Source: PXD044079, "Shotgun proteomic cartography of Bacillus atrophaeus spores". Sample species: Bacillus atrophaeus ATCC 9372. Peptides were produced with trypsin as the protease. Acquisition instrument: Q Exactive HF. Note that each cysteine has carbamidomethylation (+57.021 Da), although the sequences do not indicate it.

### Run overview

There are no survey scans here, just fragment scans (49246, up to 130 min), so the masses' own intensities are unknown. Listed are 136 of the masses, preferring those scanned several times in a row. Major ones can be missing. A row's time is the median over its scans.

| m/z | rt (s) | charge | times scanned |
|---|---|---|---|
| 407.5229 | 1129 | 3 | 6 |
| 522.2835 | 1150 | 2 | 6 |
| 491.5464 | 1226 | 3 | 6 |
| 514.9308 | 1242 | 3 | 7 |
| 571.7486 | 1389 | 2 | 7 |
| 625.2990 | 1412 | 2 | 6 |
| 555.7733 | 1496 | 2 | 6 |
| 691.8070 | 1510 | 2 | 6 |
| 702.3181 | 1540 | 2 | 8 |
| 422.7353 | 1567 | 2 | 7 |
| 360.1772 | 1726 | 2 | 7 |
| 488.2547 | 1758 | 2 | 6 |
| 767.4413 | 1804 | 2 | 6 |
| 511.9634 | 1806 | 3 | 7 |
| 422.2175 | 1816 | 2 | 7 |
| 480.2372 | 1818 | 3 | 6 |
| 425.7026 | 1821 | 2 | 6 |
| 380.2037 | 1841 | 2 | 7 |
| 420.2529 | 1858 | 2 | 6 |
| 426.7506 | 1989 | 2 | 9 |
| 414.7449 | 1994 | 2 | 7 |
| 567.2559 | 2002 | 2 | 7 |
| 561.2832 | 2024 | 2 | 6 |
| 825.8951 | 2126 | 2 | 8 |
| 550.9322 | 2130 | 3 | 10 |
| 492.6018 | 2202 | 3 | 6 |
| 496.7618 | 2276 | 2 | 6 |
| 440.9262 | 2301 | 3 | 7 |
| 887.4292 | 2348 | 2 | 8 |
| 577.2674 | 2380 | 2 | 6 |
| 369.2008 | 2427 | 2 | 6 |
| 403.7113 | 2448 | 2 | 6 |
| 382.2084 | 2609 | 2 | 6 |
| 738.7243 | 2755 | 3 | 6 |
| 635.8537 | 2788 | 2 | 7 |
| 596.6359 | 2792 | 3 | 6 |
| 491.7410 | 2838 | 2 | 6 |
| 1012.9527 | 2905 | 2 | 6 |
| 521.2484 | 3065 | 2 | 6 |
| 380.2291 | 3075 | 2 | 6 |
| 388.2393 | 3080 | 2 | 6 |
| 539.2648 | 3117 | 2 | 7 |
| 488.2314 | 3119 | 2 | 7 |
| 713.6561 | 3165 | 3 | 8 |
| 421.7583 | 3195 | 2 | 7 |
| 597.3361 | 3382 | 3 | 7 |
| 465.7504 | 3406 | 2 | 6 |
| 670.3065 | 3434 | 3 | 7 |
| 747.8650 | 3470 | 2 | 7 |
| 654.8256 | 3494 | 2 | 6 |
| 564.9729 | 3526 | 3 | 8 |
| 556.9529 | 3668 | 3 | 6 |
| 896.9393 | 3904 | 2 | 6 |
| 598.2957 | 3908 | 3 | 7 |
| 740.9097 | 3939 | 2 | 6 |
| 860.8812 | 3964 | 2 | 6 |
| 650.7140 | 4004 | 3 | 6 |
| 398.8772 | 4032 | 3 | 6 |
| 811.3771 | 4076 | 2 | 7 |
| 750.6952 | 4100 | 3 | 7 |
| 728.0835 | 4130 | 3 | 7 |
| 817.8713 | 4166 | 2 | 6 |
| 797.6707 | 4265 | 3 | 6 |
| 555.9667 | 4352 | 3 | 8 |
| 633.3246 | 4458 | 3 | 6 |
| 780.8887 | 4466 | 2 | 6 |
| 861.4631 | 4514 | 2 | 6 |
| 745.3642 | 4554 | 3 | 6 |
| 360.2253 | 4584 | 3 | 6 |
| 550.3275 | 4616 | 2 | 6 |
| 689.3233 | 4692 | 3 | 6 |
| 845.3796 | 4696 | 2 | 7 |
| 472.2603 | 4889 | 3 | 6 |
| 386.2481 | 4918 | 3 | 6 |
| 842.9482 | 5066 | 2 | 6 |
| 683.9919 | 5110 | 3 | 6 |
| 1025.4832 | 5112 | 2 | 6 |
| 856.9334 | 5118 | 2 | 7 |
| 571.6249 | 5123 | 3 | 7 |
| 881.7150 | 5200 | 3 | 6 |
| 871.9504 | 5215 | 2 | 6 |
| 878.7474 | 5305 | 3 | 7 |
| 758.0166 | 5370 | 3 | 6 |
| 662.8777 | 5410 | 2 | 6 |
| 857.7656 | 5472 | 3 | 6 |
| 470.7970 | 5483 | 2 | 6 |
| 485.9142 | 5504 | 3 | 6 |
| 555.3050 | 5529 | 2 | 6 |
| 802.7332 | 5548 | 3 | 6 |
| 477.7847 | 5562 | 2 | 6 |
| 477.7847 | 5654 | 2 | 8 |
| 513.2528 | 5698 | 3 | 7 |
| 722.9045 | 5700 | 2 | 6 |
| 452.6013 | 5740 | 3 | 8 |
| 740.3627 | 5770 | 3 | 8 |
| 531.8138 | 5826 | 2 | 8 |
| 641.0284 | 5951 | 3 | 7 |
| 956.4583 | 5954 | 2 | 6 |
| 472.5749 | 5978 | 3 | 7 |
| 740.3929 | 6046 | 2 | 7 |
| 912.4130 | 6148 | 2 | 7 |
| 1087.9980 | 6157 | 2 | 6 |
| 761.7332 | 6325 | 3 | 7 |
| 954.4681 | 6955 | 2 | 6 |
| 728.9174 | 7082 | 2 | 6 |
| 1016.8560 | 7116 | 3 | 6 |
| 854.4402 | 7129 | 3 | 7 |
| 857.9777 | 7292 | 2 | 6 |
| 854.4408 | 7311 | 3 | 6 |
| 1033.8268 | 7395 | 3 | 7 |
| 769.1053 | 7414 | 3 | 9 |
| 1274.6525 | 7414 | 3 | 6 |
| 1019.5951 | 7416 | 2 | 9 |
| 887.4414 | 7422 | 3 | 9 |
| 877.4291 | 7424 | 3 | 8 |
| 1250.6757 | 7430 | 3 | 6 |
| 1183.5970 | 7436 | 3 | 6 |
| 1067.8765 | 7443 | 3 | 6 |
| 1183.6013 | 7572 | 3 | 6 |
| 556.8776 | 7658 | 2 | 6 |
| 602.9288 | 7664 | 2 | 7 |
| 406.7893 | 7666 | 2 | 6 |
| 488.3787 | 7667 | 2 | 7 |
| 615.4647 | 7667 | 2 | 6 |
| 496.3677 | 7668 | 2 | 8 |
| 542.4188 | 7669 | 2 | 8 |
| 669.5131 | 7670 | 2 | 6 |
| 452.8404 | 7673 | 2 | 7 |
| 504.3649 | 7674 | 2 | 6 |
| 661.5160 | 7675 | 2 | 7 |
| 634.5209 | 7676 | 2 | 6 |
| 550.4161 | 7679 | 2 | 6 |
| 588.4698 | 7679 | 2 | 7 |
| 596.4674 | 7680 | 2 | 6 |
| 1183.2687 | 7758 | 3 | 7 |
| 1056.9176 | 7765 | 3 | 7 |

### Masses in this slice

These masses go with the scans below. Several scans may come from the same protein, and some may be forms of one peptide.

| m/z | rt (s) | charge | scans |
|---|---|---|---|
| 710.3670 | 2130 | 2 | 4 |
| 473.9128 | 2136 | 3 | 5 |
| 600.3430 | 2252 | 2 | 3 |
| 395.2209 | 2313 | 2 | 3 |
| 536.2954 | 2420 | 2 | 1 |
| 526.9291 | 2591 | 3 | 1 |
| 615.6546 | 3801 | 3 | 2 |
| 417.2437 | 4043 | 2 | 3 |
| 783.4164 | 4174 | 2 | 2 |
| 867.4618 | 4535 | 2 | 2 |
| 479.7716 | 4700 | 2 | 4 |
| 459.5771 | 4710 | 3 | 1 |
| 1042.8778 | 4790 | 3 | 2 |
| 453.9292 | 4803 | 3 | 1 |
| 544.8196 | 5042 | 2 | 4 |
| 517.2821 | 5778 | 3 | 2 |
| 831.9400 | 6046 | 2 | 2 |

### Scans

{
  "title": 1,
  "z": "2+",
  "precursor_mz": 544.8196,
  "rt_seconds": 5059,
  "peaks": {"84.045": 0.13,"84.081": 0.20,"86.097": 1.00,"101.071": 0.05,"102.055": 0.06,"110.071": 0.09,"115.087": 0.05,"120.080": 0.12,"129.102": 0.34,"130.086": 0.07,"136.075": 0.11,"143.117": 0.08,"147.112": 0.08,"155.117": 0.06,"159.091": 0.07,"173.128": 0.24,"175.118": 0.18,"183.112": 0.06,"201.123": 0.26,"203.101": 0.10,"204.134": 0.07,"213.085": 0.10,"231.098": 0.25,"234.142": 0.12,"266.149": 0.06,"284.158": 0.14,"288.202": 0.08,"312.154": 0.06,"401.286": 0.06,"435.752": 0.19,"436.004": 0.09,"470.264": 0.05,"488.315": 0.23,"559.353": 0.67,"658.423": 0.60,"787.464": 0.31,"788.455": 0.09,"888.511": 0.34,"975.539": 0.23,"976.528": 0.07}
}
Interpreted peaks: 175.118 y1 +R, 288.202 y2 +L, 401.286 y3 +I, 488.315 y4 +S, 559.353 y5 +A, 658.423 y6 +V, 787.464 y7 +E, 888.511 y8 +T, 975.539 y9 +S, 201.123 b2 +LS, 435.752 y8-H2O++, 183.112 b2-H2O, 284.158 b3-H2O, 173.128 a2, 203.101 internal TE-CO, 213.085 internal TE-H2O, 231.098 internal TE, 84.045 immonium E-H2O, 86.097 immonium L/I, 102.055 immonium E
ID: LSTEVASILR, 99%

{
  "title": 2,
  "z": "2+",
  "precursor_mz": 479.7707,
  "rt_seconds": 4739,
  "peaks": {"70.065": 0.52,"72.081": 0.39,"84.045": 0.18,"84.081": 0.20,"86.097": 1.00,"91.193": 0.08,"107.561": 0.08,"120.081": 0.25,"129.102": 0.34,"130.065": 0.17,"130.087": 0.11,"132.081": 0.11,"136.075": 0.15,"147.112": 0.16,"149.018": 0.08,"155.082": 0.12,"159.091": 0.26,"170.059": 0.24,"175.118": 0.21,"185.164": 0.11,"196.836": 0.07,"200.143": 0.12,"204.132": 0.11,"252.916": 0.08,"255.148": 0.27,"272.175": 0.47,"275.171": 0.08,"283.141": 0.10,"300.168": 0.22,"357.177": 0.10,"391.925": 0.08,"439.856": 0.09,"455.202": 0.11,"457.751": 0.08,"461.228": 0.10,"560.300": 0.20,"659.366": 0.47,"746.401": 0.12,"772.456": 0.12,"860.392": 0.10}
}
Interpreted peaks: 147.112 y1 +K, 204.132 y2 +G, 275.171 y3 +A, 461.228 y5 +DA, 560.300 y6 +V, 659.366 y7 +V, 772.456 y8 +L, 300.168 b2 +WL, 129.102 y1-H2O, 130.087 y1-NH3, 272.175 a2, 357.177 internal VDAA, 72.081 immonium V, 84.081 immonium K-NH3, 86.097 immonium L/I, 159.091 immonium W
ID: WLVVDAAGK, 99%

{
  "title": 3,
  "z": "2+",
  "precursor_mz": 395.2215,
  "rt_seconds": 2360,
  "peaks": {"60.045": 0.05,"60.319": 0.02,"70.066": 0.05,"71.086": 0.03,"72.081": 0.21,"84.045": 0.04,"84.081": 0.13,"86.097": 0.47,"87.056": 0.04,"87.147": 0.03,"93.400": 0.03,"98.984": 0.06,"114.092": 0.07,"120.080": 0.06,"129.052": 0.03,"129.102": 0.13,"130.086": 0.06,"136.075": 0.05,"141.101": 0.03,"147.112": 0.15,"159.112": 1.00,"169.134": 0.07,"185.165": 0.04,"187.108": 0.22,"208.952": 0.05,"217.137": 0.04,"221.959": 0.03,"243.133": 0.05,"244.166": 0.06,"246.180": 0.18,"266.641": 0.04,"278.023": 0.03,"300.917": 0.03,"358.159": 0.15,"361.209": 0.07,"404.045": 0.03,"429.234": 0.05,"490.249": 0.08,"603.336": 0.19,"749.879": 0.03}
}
Interpreted peaks: 147.112 y1 +K, 246.180 y2 +V, 361.209 y3 +D, 490.249 y4 +E, 603.336 y5 +I, 187.108 b2 +SV, 429.234 b4 +IE, 129.102 y1-H2O, 130.086 y1-NH3, 60.045 a1, 159.112 a2, 243.133 internal IE, 358.159 internal IED, 72.081 immonium V, 84.045 immonium E-H2O, 84.081 immonium K-NH3, 86.097 immonium L/I
ID: SVIEDVK, 99%

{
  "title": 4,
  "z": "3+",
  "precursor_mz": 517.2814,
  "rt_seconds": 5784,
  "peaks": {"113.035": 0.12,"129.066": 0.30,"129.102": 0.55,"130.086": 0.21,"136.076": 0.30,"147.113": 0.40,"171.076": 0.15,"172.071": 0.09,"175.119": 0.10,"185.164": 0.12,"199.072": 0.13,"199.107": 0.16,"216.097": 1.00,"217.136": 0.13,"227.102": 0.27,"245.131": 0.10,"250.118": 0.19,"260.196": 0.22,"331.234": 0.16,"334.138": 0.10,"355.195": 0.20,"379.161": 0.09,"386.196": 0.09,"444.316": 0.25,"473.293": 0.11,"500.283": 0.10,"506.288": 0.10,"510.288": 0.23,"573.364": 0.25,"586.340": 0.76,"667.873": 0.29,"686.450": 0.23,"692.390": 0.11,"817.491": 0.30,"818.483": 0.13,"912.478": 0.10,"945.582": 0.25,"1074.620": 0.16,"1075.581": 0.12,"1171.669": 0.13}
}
Interpreted peaks: 147.113 y1 +K, 260.196 y2 +I, 331.234 y3 +A, 444.316 y4 +L, 573.364 y5 +E, 817.491 y7 +ML, 945.582 y8 +K, 473.293 y8++, 1074.620 y9 +E, 1171.669 y10 +P, 586.340 y10++, 667.873 y11++ +Y, 216.097 b2 +TN, 379.161 b3 +Y, 129.102 y1-H2O, 130.086 y1-NH3, 199.072 b2-NH3, 199.107 internal PE-CO, 217.136 internal ML-CO, 227.102 internal PE, 245.131 internal ML, 355.195 internal PEK, 136.076 immonium Y
ID: TNYPEKMLELAIK, 99%

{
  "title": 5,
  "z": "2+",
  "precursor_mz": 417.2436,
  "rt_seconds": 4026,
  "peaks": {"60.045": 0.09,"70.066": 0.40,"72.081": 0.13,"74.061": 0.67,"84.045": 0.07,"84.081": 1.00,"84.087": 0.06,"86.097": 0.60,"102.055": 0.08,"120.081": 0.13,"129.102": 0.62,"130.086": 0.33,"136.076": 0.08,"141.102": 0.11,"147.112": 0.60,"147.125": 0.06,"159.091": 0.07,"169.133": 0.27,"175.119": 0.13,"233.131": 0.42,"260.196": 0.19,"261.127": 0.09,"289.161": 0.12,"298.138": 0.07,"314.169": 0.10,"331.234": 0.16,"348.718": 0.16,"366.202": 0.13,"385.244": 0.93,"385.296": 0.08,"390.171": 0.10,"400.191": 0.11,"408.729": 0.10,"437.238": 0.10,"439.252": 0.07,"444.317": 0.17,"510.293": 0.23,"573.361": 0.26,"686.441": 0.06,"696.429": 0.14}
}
Relative to scan 4, the neutral mass is about 716.35 Da lighter. Recurring here: scan 4's y1, y2, y3, y4 and y5.
Interpreted peaks: 147.112 y1 +K, 260.196 y2 +I, 331.234 y3 +A, 444.317 y4 +L, 573.361 y5 +E, 686.441 y6 +L, 261.127 b2 +M(ox)L, 390.171 b3 +E, 129.102 y1-H2O, 130.086 y1-NH3, 439.252 b4-CH4SO, 510.293 b5-CH4SO, 233.131 a2, 385.244 precursor-CH4SO++, 408.729 precursor-NH3++, 314.169 internal ELA, 84.045 immonium E-H2O, 84.081 immonium K-NH3, 86.097 immonium L/I, 102.055 immonium E
ID: M(ox)LELAIK, 99%

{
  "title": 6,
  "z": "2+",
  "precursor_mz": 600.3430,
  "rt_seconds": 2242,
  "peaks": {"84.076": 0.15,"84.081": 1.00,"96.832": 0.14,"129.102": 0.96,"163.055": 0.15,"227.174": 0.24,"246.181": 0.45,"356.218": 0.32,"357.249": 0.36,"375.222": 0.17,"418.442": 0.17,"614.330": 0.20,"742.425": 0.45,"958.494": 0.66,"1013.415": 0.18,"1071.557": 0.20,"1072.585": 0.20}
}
Interpreted peaks: 614.330 y4, 742.425 y5 +K, 958.494 y7 +TD, 84.081 immonium K-NH3
ID: KLTDKIYYR, 90%

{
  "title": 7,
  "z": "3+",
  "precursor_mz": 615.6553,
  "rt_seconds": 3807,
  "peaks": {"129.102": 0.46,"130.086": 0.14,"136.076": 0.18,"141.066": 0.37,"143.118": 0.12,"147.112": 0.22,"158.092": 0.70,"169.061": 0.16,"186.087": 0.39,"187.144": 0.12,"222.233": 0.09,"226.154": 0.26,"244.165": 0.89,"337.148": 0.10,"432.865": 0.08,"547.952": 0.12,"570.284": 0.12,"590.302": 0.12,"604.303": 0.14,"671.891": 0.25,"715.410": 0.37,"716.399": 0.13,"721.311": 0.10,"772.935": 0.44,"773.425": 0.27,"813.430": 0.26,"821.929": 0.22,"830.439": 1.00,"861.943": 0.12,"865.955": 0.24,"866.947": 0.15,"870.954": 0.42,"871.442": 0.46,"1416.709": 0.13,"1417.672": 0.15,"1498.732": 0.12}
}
Interpreted peaks: 147.112 y1 +K, 244.165 y2 +P, 716.399 y6, 671.891 y11++, 715.410 y12++ +S, 772.935 y13++ +D, 830.439 y14++ +D, 865.955 y15++ +A, 186.087 b2 +NA, 129.102 y1-H2O, 130.086 y1-NH3, 226.154 y2-H2O, 821.929 y14-NH3++, 169.061 b2-NH3, 158.092 a2, 570.284 internal PTKNE
ID: NADDSIFRLPTKNEPK, 99%

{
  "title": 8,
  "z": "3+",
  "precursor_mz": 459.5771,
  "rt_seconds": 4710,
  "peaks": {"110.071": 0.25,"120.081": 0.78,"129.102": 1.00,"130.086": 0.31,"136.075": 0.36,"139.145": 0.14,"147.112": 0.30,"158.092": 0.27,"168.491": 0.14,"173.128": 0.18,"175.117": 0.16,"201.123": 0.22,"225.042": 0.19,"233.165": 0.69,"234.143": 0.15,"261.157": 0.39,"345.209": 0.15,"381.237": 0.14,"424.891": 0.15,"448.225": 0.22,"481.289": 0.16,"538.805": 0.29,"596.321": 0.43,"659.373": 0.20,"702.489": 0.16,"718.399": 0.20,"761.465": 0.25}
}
Relative to scan 7, this peptide measures about 468.23 Da lighter. Recurring here: scan 7's y1. Moved by the same mass, divided by the ion's charge: that scan's y12++ to 481.289 (y8++ here), y13++ to 538.805 (y9++ here), y14++ to 596.321 (y10++ here).
Interpreted peaks: 147.112 y1 +K, 345.209 y3 +PT, 761.465 y6 +FRL, 381.237 y6++, 481.289 y8++ +SI, 538.805 y9++ +D, 596.321 y10++ +D, 129.102 y1-H2O, 130.086 y1-NH3, 158.092 a2, 120.081 immonium F
ID: NADDSIFRLPTK, 99%

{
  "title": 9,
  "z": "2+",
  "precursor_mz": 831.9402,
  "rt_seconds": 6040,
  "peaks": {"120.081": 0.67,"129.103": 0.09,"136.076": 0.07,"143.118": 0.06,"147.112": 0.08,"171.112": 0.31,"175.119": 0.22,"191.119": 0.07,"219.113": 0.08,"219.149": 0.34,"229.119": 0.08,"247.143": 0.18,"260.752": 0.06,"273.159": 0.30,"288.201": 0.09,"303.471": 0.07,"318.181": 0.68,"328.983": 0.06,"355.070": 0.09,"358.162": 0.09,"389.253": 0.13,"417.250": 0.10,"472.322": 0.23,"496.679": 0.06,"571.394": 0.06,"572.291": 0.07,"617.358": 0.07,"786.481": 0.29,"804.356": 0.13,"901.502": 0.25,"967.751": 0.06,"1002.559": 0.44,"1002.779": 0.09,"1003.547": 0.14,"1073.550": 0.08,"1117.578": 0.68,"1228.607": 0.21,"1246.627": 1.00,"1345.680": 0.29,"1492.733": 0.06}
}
Interpreted peaks: 175.119 y1 +R, 288.201 y2 +I, 472.322 y4 +AL, 571.394 y5 +V, 786.481 y7 +TN, 901.502 y8 +D, 1002.559 y9 +T, 1117.578 y10 +D, 1246.627 y11 +E, 1345.680 y12 +V, 171.112 b2 +VA, 318.181 b3 +F, 417.250 b4 +V, 1228.607 y11-H2O, 143.118 a2, 389.253 a4, 191.119 internal AF-CO, 219.113 internal AF, 219.149 internal FV-CO, 229.119 internal VE, 247.143 internal FV, 120.081 immonium F
ID: VAFVEDTDTNVALIR, 99%

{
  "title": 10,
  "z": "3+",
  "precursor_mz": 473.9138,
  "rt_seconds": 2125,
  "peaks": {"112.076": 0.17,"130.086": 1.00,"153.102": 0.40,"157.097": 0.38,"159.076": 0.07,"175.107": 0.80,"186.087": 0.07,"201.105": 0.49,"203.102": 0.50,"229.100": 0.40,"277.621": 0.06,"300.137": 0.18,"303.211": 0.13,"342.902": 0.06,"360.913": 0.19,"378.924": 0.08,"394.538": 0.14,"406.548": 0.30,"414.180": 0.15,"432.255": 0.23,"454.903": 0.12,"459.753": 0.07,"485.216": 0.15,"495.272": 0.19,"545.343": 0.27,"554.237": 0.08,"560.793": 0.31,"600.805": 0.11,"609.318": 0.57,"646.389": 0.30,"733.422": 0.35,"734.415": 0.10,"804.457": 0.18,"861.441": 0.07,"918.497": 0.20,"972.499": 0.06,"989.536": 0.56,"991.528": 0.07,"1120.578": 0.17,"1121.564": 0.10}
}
Interpreted peaks: 303.211 y2 +RK, 432.255 y3 +E, 545.343 y4 +I, 646.389 y5 +T, 733.422 y6 +S, 804.457 y7 +A, 918.497 y8 +N, 459.753 y8++, 989.536 y9 +A, 495.272 y9++, 1120.578 y10 +M, 560.793 y10++, 609.318 y11++ +P, 406.548 y11+++, 203.102 b2 +TT, 130.086 y1-NH3, 600.805 y11-NH3++, 175.107 a2, 159.076 internal AS, 186.087 internal AN, 201.105 internal PM-CO, 229.100 internal PM, 300.137 internal PMA, 414.180 internal PMAN, 485.216 internal PMANA
ID: TTPMANASTIERK, 99%

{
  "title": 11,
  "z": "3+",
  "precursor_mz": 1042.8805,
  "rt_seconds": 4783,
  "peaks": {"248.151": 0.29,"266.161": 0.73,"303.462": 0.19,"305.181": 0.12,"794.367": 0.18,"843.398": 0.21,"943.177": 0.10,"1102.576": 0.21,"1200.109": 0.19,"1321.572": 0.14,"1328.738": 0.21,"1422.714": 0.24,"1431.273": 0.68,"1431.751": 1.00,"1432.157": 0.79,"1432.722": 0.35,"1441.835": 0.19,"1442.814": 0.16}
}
Interpreted peaks: 305.181 y3 +TGK, 1102.576 y10, 1328.738 y12 +II, 1441.835 y13 +I, 1200.109 y22++, 266.161 b2 +HK, 843.398 b15++, 1422.714 y26-NH3++, 248.151 b2-H2O
ID: HKPTYTPHVDTGDHVIIINAEQIELTGK, 60%

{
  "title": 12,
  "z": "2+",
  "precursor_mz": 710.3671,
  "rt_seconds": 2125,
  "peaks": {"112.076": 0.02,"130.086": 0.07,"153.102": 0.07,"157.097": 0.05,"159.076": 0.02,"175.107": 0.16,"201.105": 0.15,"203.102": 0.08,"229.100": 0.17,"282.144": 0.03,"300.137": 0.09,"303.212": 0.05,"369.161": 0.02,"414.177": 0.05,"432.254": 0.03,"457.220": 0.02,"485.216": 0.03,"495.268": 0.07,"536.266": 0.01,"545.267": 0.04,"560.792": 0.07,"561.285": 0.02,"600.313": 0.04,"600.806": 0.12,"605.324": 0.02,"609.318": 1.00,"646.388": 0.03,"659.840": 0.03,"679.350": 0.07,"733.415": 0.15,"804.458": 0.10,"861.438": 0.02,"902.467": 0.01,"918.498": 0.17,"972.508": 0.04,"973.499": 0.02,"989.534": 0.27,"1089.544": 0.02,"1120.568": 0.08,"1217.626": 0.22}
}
Same neutral mass as scan 10, at another charge and at about the same time. The peaks in common include that scan's y6, y7, y8, y9, y9++, y10, y10++ and y11++.
Interpreted peaks: 303.212 y2 +RK, 432.254 y3 +E, 646.388 y5 +TI, 733.415 y6 +S, 804.458 y7 +A, 918.498 y8 +N, 989.534 y9 +A, 495.268 y9++, 1120.568 y10 +M, 560.792 y10++, 1217.626 y11 +P, 609.318 y11++, 659.840 y12++ +T, 203.102 b2 +TT, 130.086 y1-NH3, 972.508 y9-NH3, 600.313 y11-H2O++, 600.806 y11-NH3++, 282.144 b3-H2O, 175.107 a2, 159.076 internal AS, 201.105 internal PM-CO, 229.100 internal PM, 300.137 internal PMA, 414.177 internal PMAN, 485.216 internal PMANA
ID: TTPMANASTIERK, 99%

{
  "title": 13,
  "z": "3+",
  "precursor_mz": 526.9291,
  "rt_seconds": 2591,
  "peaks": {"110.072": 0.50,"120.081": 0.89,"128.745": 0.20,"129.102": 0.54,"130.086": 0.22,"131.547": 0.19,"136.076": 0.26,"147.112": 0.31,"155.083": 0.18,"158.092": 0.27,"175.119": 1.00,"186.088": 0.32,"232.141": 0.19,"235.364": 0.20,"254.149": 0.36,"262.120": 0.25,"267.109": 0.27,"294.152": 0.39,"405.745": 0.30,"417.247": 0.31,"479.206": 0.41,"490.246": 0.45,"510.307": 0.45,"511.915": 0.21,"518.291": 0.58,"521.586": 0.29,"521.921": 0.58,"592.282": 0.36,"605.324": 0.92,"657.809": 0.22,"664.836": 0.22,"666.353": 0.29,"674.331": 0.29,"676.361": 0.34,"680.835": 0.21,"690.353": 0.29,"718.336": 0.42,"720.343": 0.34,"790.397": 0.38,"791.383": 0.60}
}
Interpreted peaks: 175.119 y1 +R, 417.247 y3 +IE, 518.291 y4 +T, 605.324 y5 +S, 676.361 y6 +A, 790.397 y7 +N, 490.246 b4, 294.152 b5++ +P, 718.336 b6 +M, 158.092 y1-NH3
ID: MRTTPMANASTIER, 99%
Looks chimeric with: FNAQLSCGR, charge 2, m/z 526.75; its peaks: 232.141 y2, 262.120 b2, 479.206 y4, 592.282 y5, 720.343 y6, 791.383 y7

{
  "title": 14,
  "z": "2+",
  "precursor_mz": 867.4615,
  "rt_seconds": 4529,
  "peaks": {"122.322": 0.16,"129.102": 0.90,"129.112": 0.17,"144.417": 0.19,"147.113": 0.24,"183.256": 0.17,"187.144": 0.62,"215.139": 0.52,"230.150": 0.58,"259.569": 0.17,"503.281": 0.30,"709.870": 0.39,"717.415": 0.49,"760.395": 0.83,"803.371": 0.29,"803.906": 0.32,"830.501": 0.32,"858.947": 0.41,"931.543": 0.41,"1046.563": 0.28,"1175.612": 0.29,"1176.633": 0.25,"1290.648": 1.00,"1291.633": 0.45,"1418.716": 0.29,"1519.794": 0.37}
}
Interpreted peaks: 147.113 y1 +K, 503.281 y4 +DQL, 717.415 y6 +TL, 830.501 y7 +L, 931.543 y8 +T, 1046.563 y9 +D, 1175.612 y10 +E, 1290.648 y11 +D, 1418.716 y12 +K, 709.870 y12++, 1519.794 y13 +T, 760.395 y13++, 215.139 b2 +TL, 803.371 b7, 129.102 y1-H2O, 187.144 a2, 858.947 precursor-NH3++, 230.150 internal TK
ID: TLTKDEDTLTLDQLK, 99%

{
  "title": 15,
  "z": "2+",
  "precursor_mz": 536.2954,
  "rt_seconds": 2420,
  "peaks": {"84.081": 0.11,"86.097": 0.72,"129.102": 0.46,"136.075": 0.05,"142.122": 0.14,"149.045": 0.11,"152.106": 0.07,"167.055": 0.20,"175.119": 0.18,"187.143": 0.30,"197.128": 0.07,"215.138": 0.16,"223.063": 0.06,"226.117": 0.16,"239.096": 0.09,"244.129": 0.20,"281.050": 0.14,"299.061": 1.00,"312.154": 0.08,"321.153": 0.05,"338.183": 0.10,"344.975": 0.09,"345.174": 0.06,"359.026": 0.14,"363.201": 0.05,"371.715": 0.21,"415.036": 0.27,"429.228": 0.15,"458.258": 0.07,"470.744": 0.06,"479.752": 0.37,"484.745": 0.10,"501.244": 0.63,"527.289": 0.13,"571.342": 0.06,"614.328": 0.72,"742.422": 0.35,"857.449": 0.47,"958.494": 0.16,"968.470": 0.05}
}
Against scan 6, the neutral mass is about 128.10 Da lighter. Recurring here: that scan's y4, y5 and y7.
Interpreted peaks: 175.119 y1 +R, 338.183 y2 +Y, 501.244 y3 +Y, 614.328 y4 +I, 742.422 y5 +K, 371.715 y5++, 857.449 y6 +D, 429.228 y6++, 958.494 y7 +T, 479.752 y7++, 215.138 b2 +LT, 458.258 b4 +DK, 571.342 b5 +I, 321.153 y2-NH3, 363.201 y5-NH3++, 470.744 y7-H2O++, 197.128 b2-H2O, 312.154 b3-H2O, 187.143 a2, 527.289 precursor-H2O++, 244.129 internal DK, 345.174 internal TDK, 84.081 immonium K-NH3, 86.097 immonium L/I, 136.075 immonium Y
ID: LTDKIYYR, 99%

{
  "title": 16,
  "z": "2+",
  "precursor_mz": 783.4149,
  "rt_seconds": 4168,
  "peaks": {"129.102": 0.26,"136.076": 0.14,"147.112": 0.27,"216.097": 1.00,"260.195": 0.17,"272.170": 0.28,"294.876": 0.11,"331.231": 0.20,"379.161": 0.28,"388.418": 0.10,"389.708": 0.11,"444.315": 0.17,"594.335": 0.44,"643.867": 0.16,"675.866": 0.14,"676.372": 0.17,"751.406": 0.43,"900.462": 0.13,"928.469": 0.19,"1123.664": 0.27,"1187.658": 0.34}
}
Compared with scan 4, the neutral mass is about 15.99 Da heavier. Shared peaks include that scan's b2, b3, y1, y2, y3 and y4. Moved by the same mass, divided by the ion's charge: that scan's y10 to 1187.658, y10++ to 594.335, y11++ to 675.866.
Interpreted peaks: 147.112 y1 +K, 260.195 y2 +I, 331.231 y3 +A, 444.315 y4 +L, 1187.658 y10, 594.335 y10++, 675.866 y11++ +Y, 216.097 b2 +TN, 379.161 b3 +Y, 129.102 y1-H2O, 1123.664 y10-CH4SO, 643.867 y11-CH4SO++, 136.076 immonium Y, 676.372 y11++ 13C
ID: TNYPEKM(ox)LELAIK, 99%

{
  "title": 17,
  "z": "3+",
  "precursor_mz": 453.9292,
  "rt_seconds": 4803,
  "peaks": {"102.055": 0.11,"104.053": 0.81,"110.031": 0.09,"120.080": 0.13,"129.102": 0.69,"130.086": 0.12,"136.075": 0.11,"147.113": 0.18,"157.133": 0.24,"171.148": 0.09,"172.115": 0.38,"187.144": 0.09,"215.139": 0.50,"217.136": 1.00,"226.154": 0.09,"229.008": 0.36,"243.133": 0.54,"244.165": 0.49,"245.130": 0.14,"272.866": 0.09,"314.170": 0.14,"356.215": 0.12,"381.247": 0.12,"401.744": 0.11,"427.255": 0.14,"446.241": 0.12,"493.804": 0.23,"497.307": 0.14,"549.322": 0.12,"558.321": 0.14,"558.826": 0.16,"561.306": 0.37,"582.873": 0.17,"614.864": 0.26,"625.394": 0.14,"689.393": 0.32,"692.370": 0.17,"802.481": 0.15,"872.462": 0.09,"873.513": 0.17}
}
Interpreted peaks: 147.113 y1 +K, 244.165 y2 +P, 561.306 y5 +GM(ox)L, 689.393 y6 +K, 802.481 y7 +I, 401.744 y7++, 873.513 y8 +A, 493.804 y9++ +L, 558.321 y10++ +E, 614.864 y11++ +L, 245.130 b2 +ML, 129.102 y1-H2O, 130.086 y1-NH3, 226.154 y2-H2O, 497.307 y5-CH4SO, 549.322 y10-H2O++, 217.136 a2, 215.139 internal LE-CO, 243.133 internal LE, 314.170 internal ELA, 356.215 internal LEL, 427.255 internal LELA, 446.241 internal IKGM(ox), 102.055 immonium E, 104.053 immonium M, 558.826 y10++ 13C
ID: MLELAIKGM(ox)LPK, 99%

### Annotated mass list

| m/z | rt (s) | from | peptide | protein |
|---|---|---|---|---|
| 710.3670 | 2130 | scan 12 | TTPMANASTIERK | rplM |
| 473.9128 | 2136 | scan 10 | TTPMANASTIERK | rplM |
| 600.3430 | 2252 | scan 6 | KLTDKIYYR | rplM |
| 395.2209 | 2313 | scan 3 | SVIEDVK | Component of the GerA germination receptor (A0ABN3ZDU7) |
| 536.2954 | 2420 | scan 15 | LTDKIYYR | rplM |
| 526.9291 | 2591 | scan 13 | MRTTPMANASTIER | rplM |
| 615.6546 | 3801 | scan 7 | NADDSIFRLPTKNEPK | Component of the GerA germination receptor (A0ABN3ZDU7) |
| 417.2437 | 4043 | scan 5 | M(ox)LELAIK | rplM |
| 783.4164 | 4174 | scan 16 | TNYPEKM(ox)LELAIK | rplM |
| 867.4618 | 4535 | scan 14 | TLTKDEDTLTLDQLK | Component of the GerA germination receptor (A0ABN3ZDU7) |
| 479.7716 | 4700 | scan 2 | WLVVDAAGK | rplM |
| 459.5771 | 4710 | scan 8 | NADDSIFRLPTK | Component of the GerA germination receptor (A0ABN3ZDU7) |
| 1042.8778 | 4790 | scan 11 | HKPTYTPHVDTGDHVIIINAEQIELTGK (uncertain) | rplM, if the peptide is right |
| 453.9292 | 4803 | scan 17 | MLELAIKGM(ox)LPK | rplM |
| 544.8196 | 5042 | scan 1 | LSTEVASILR | rplM |
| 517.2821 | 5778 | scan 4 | TNYPEKMLELAIK | rplM |
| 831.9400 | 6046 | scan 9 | VAFVEDTDTNVALIR | Component of the GerA germination receptor (A0ABN3ZDU7) |

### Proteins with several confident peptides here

- Scans 1, 2, 4, 5, 6, 10, 12, 13, 15, 16 and 17: 9 peptides of Large ribosomal subunit protein uL13 (rplM, A0ABM5M3W6). These scans cover residues 1-24, 29-38, 69-77 and 95-112 of its 145 residues. Scan 11 may belong here too.
- Scans 3, 7, 8, 9 and 14: 5 peptides of Component of the GerA germination receptor (BATR1942_14445, A0ABN3ZDU7). These scans cover residues 60-74, 137-151, 186-192 and 452-467 of its 480 residues.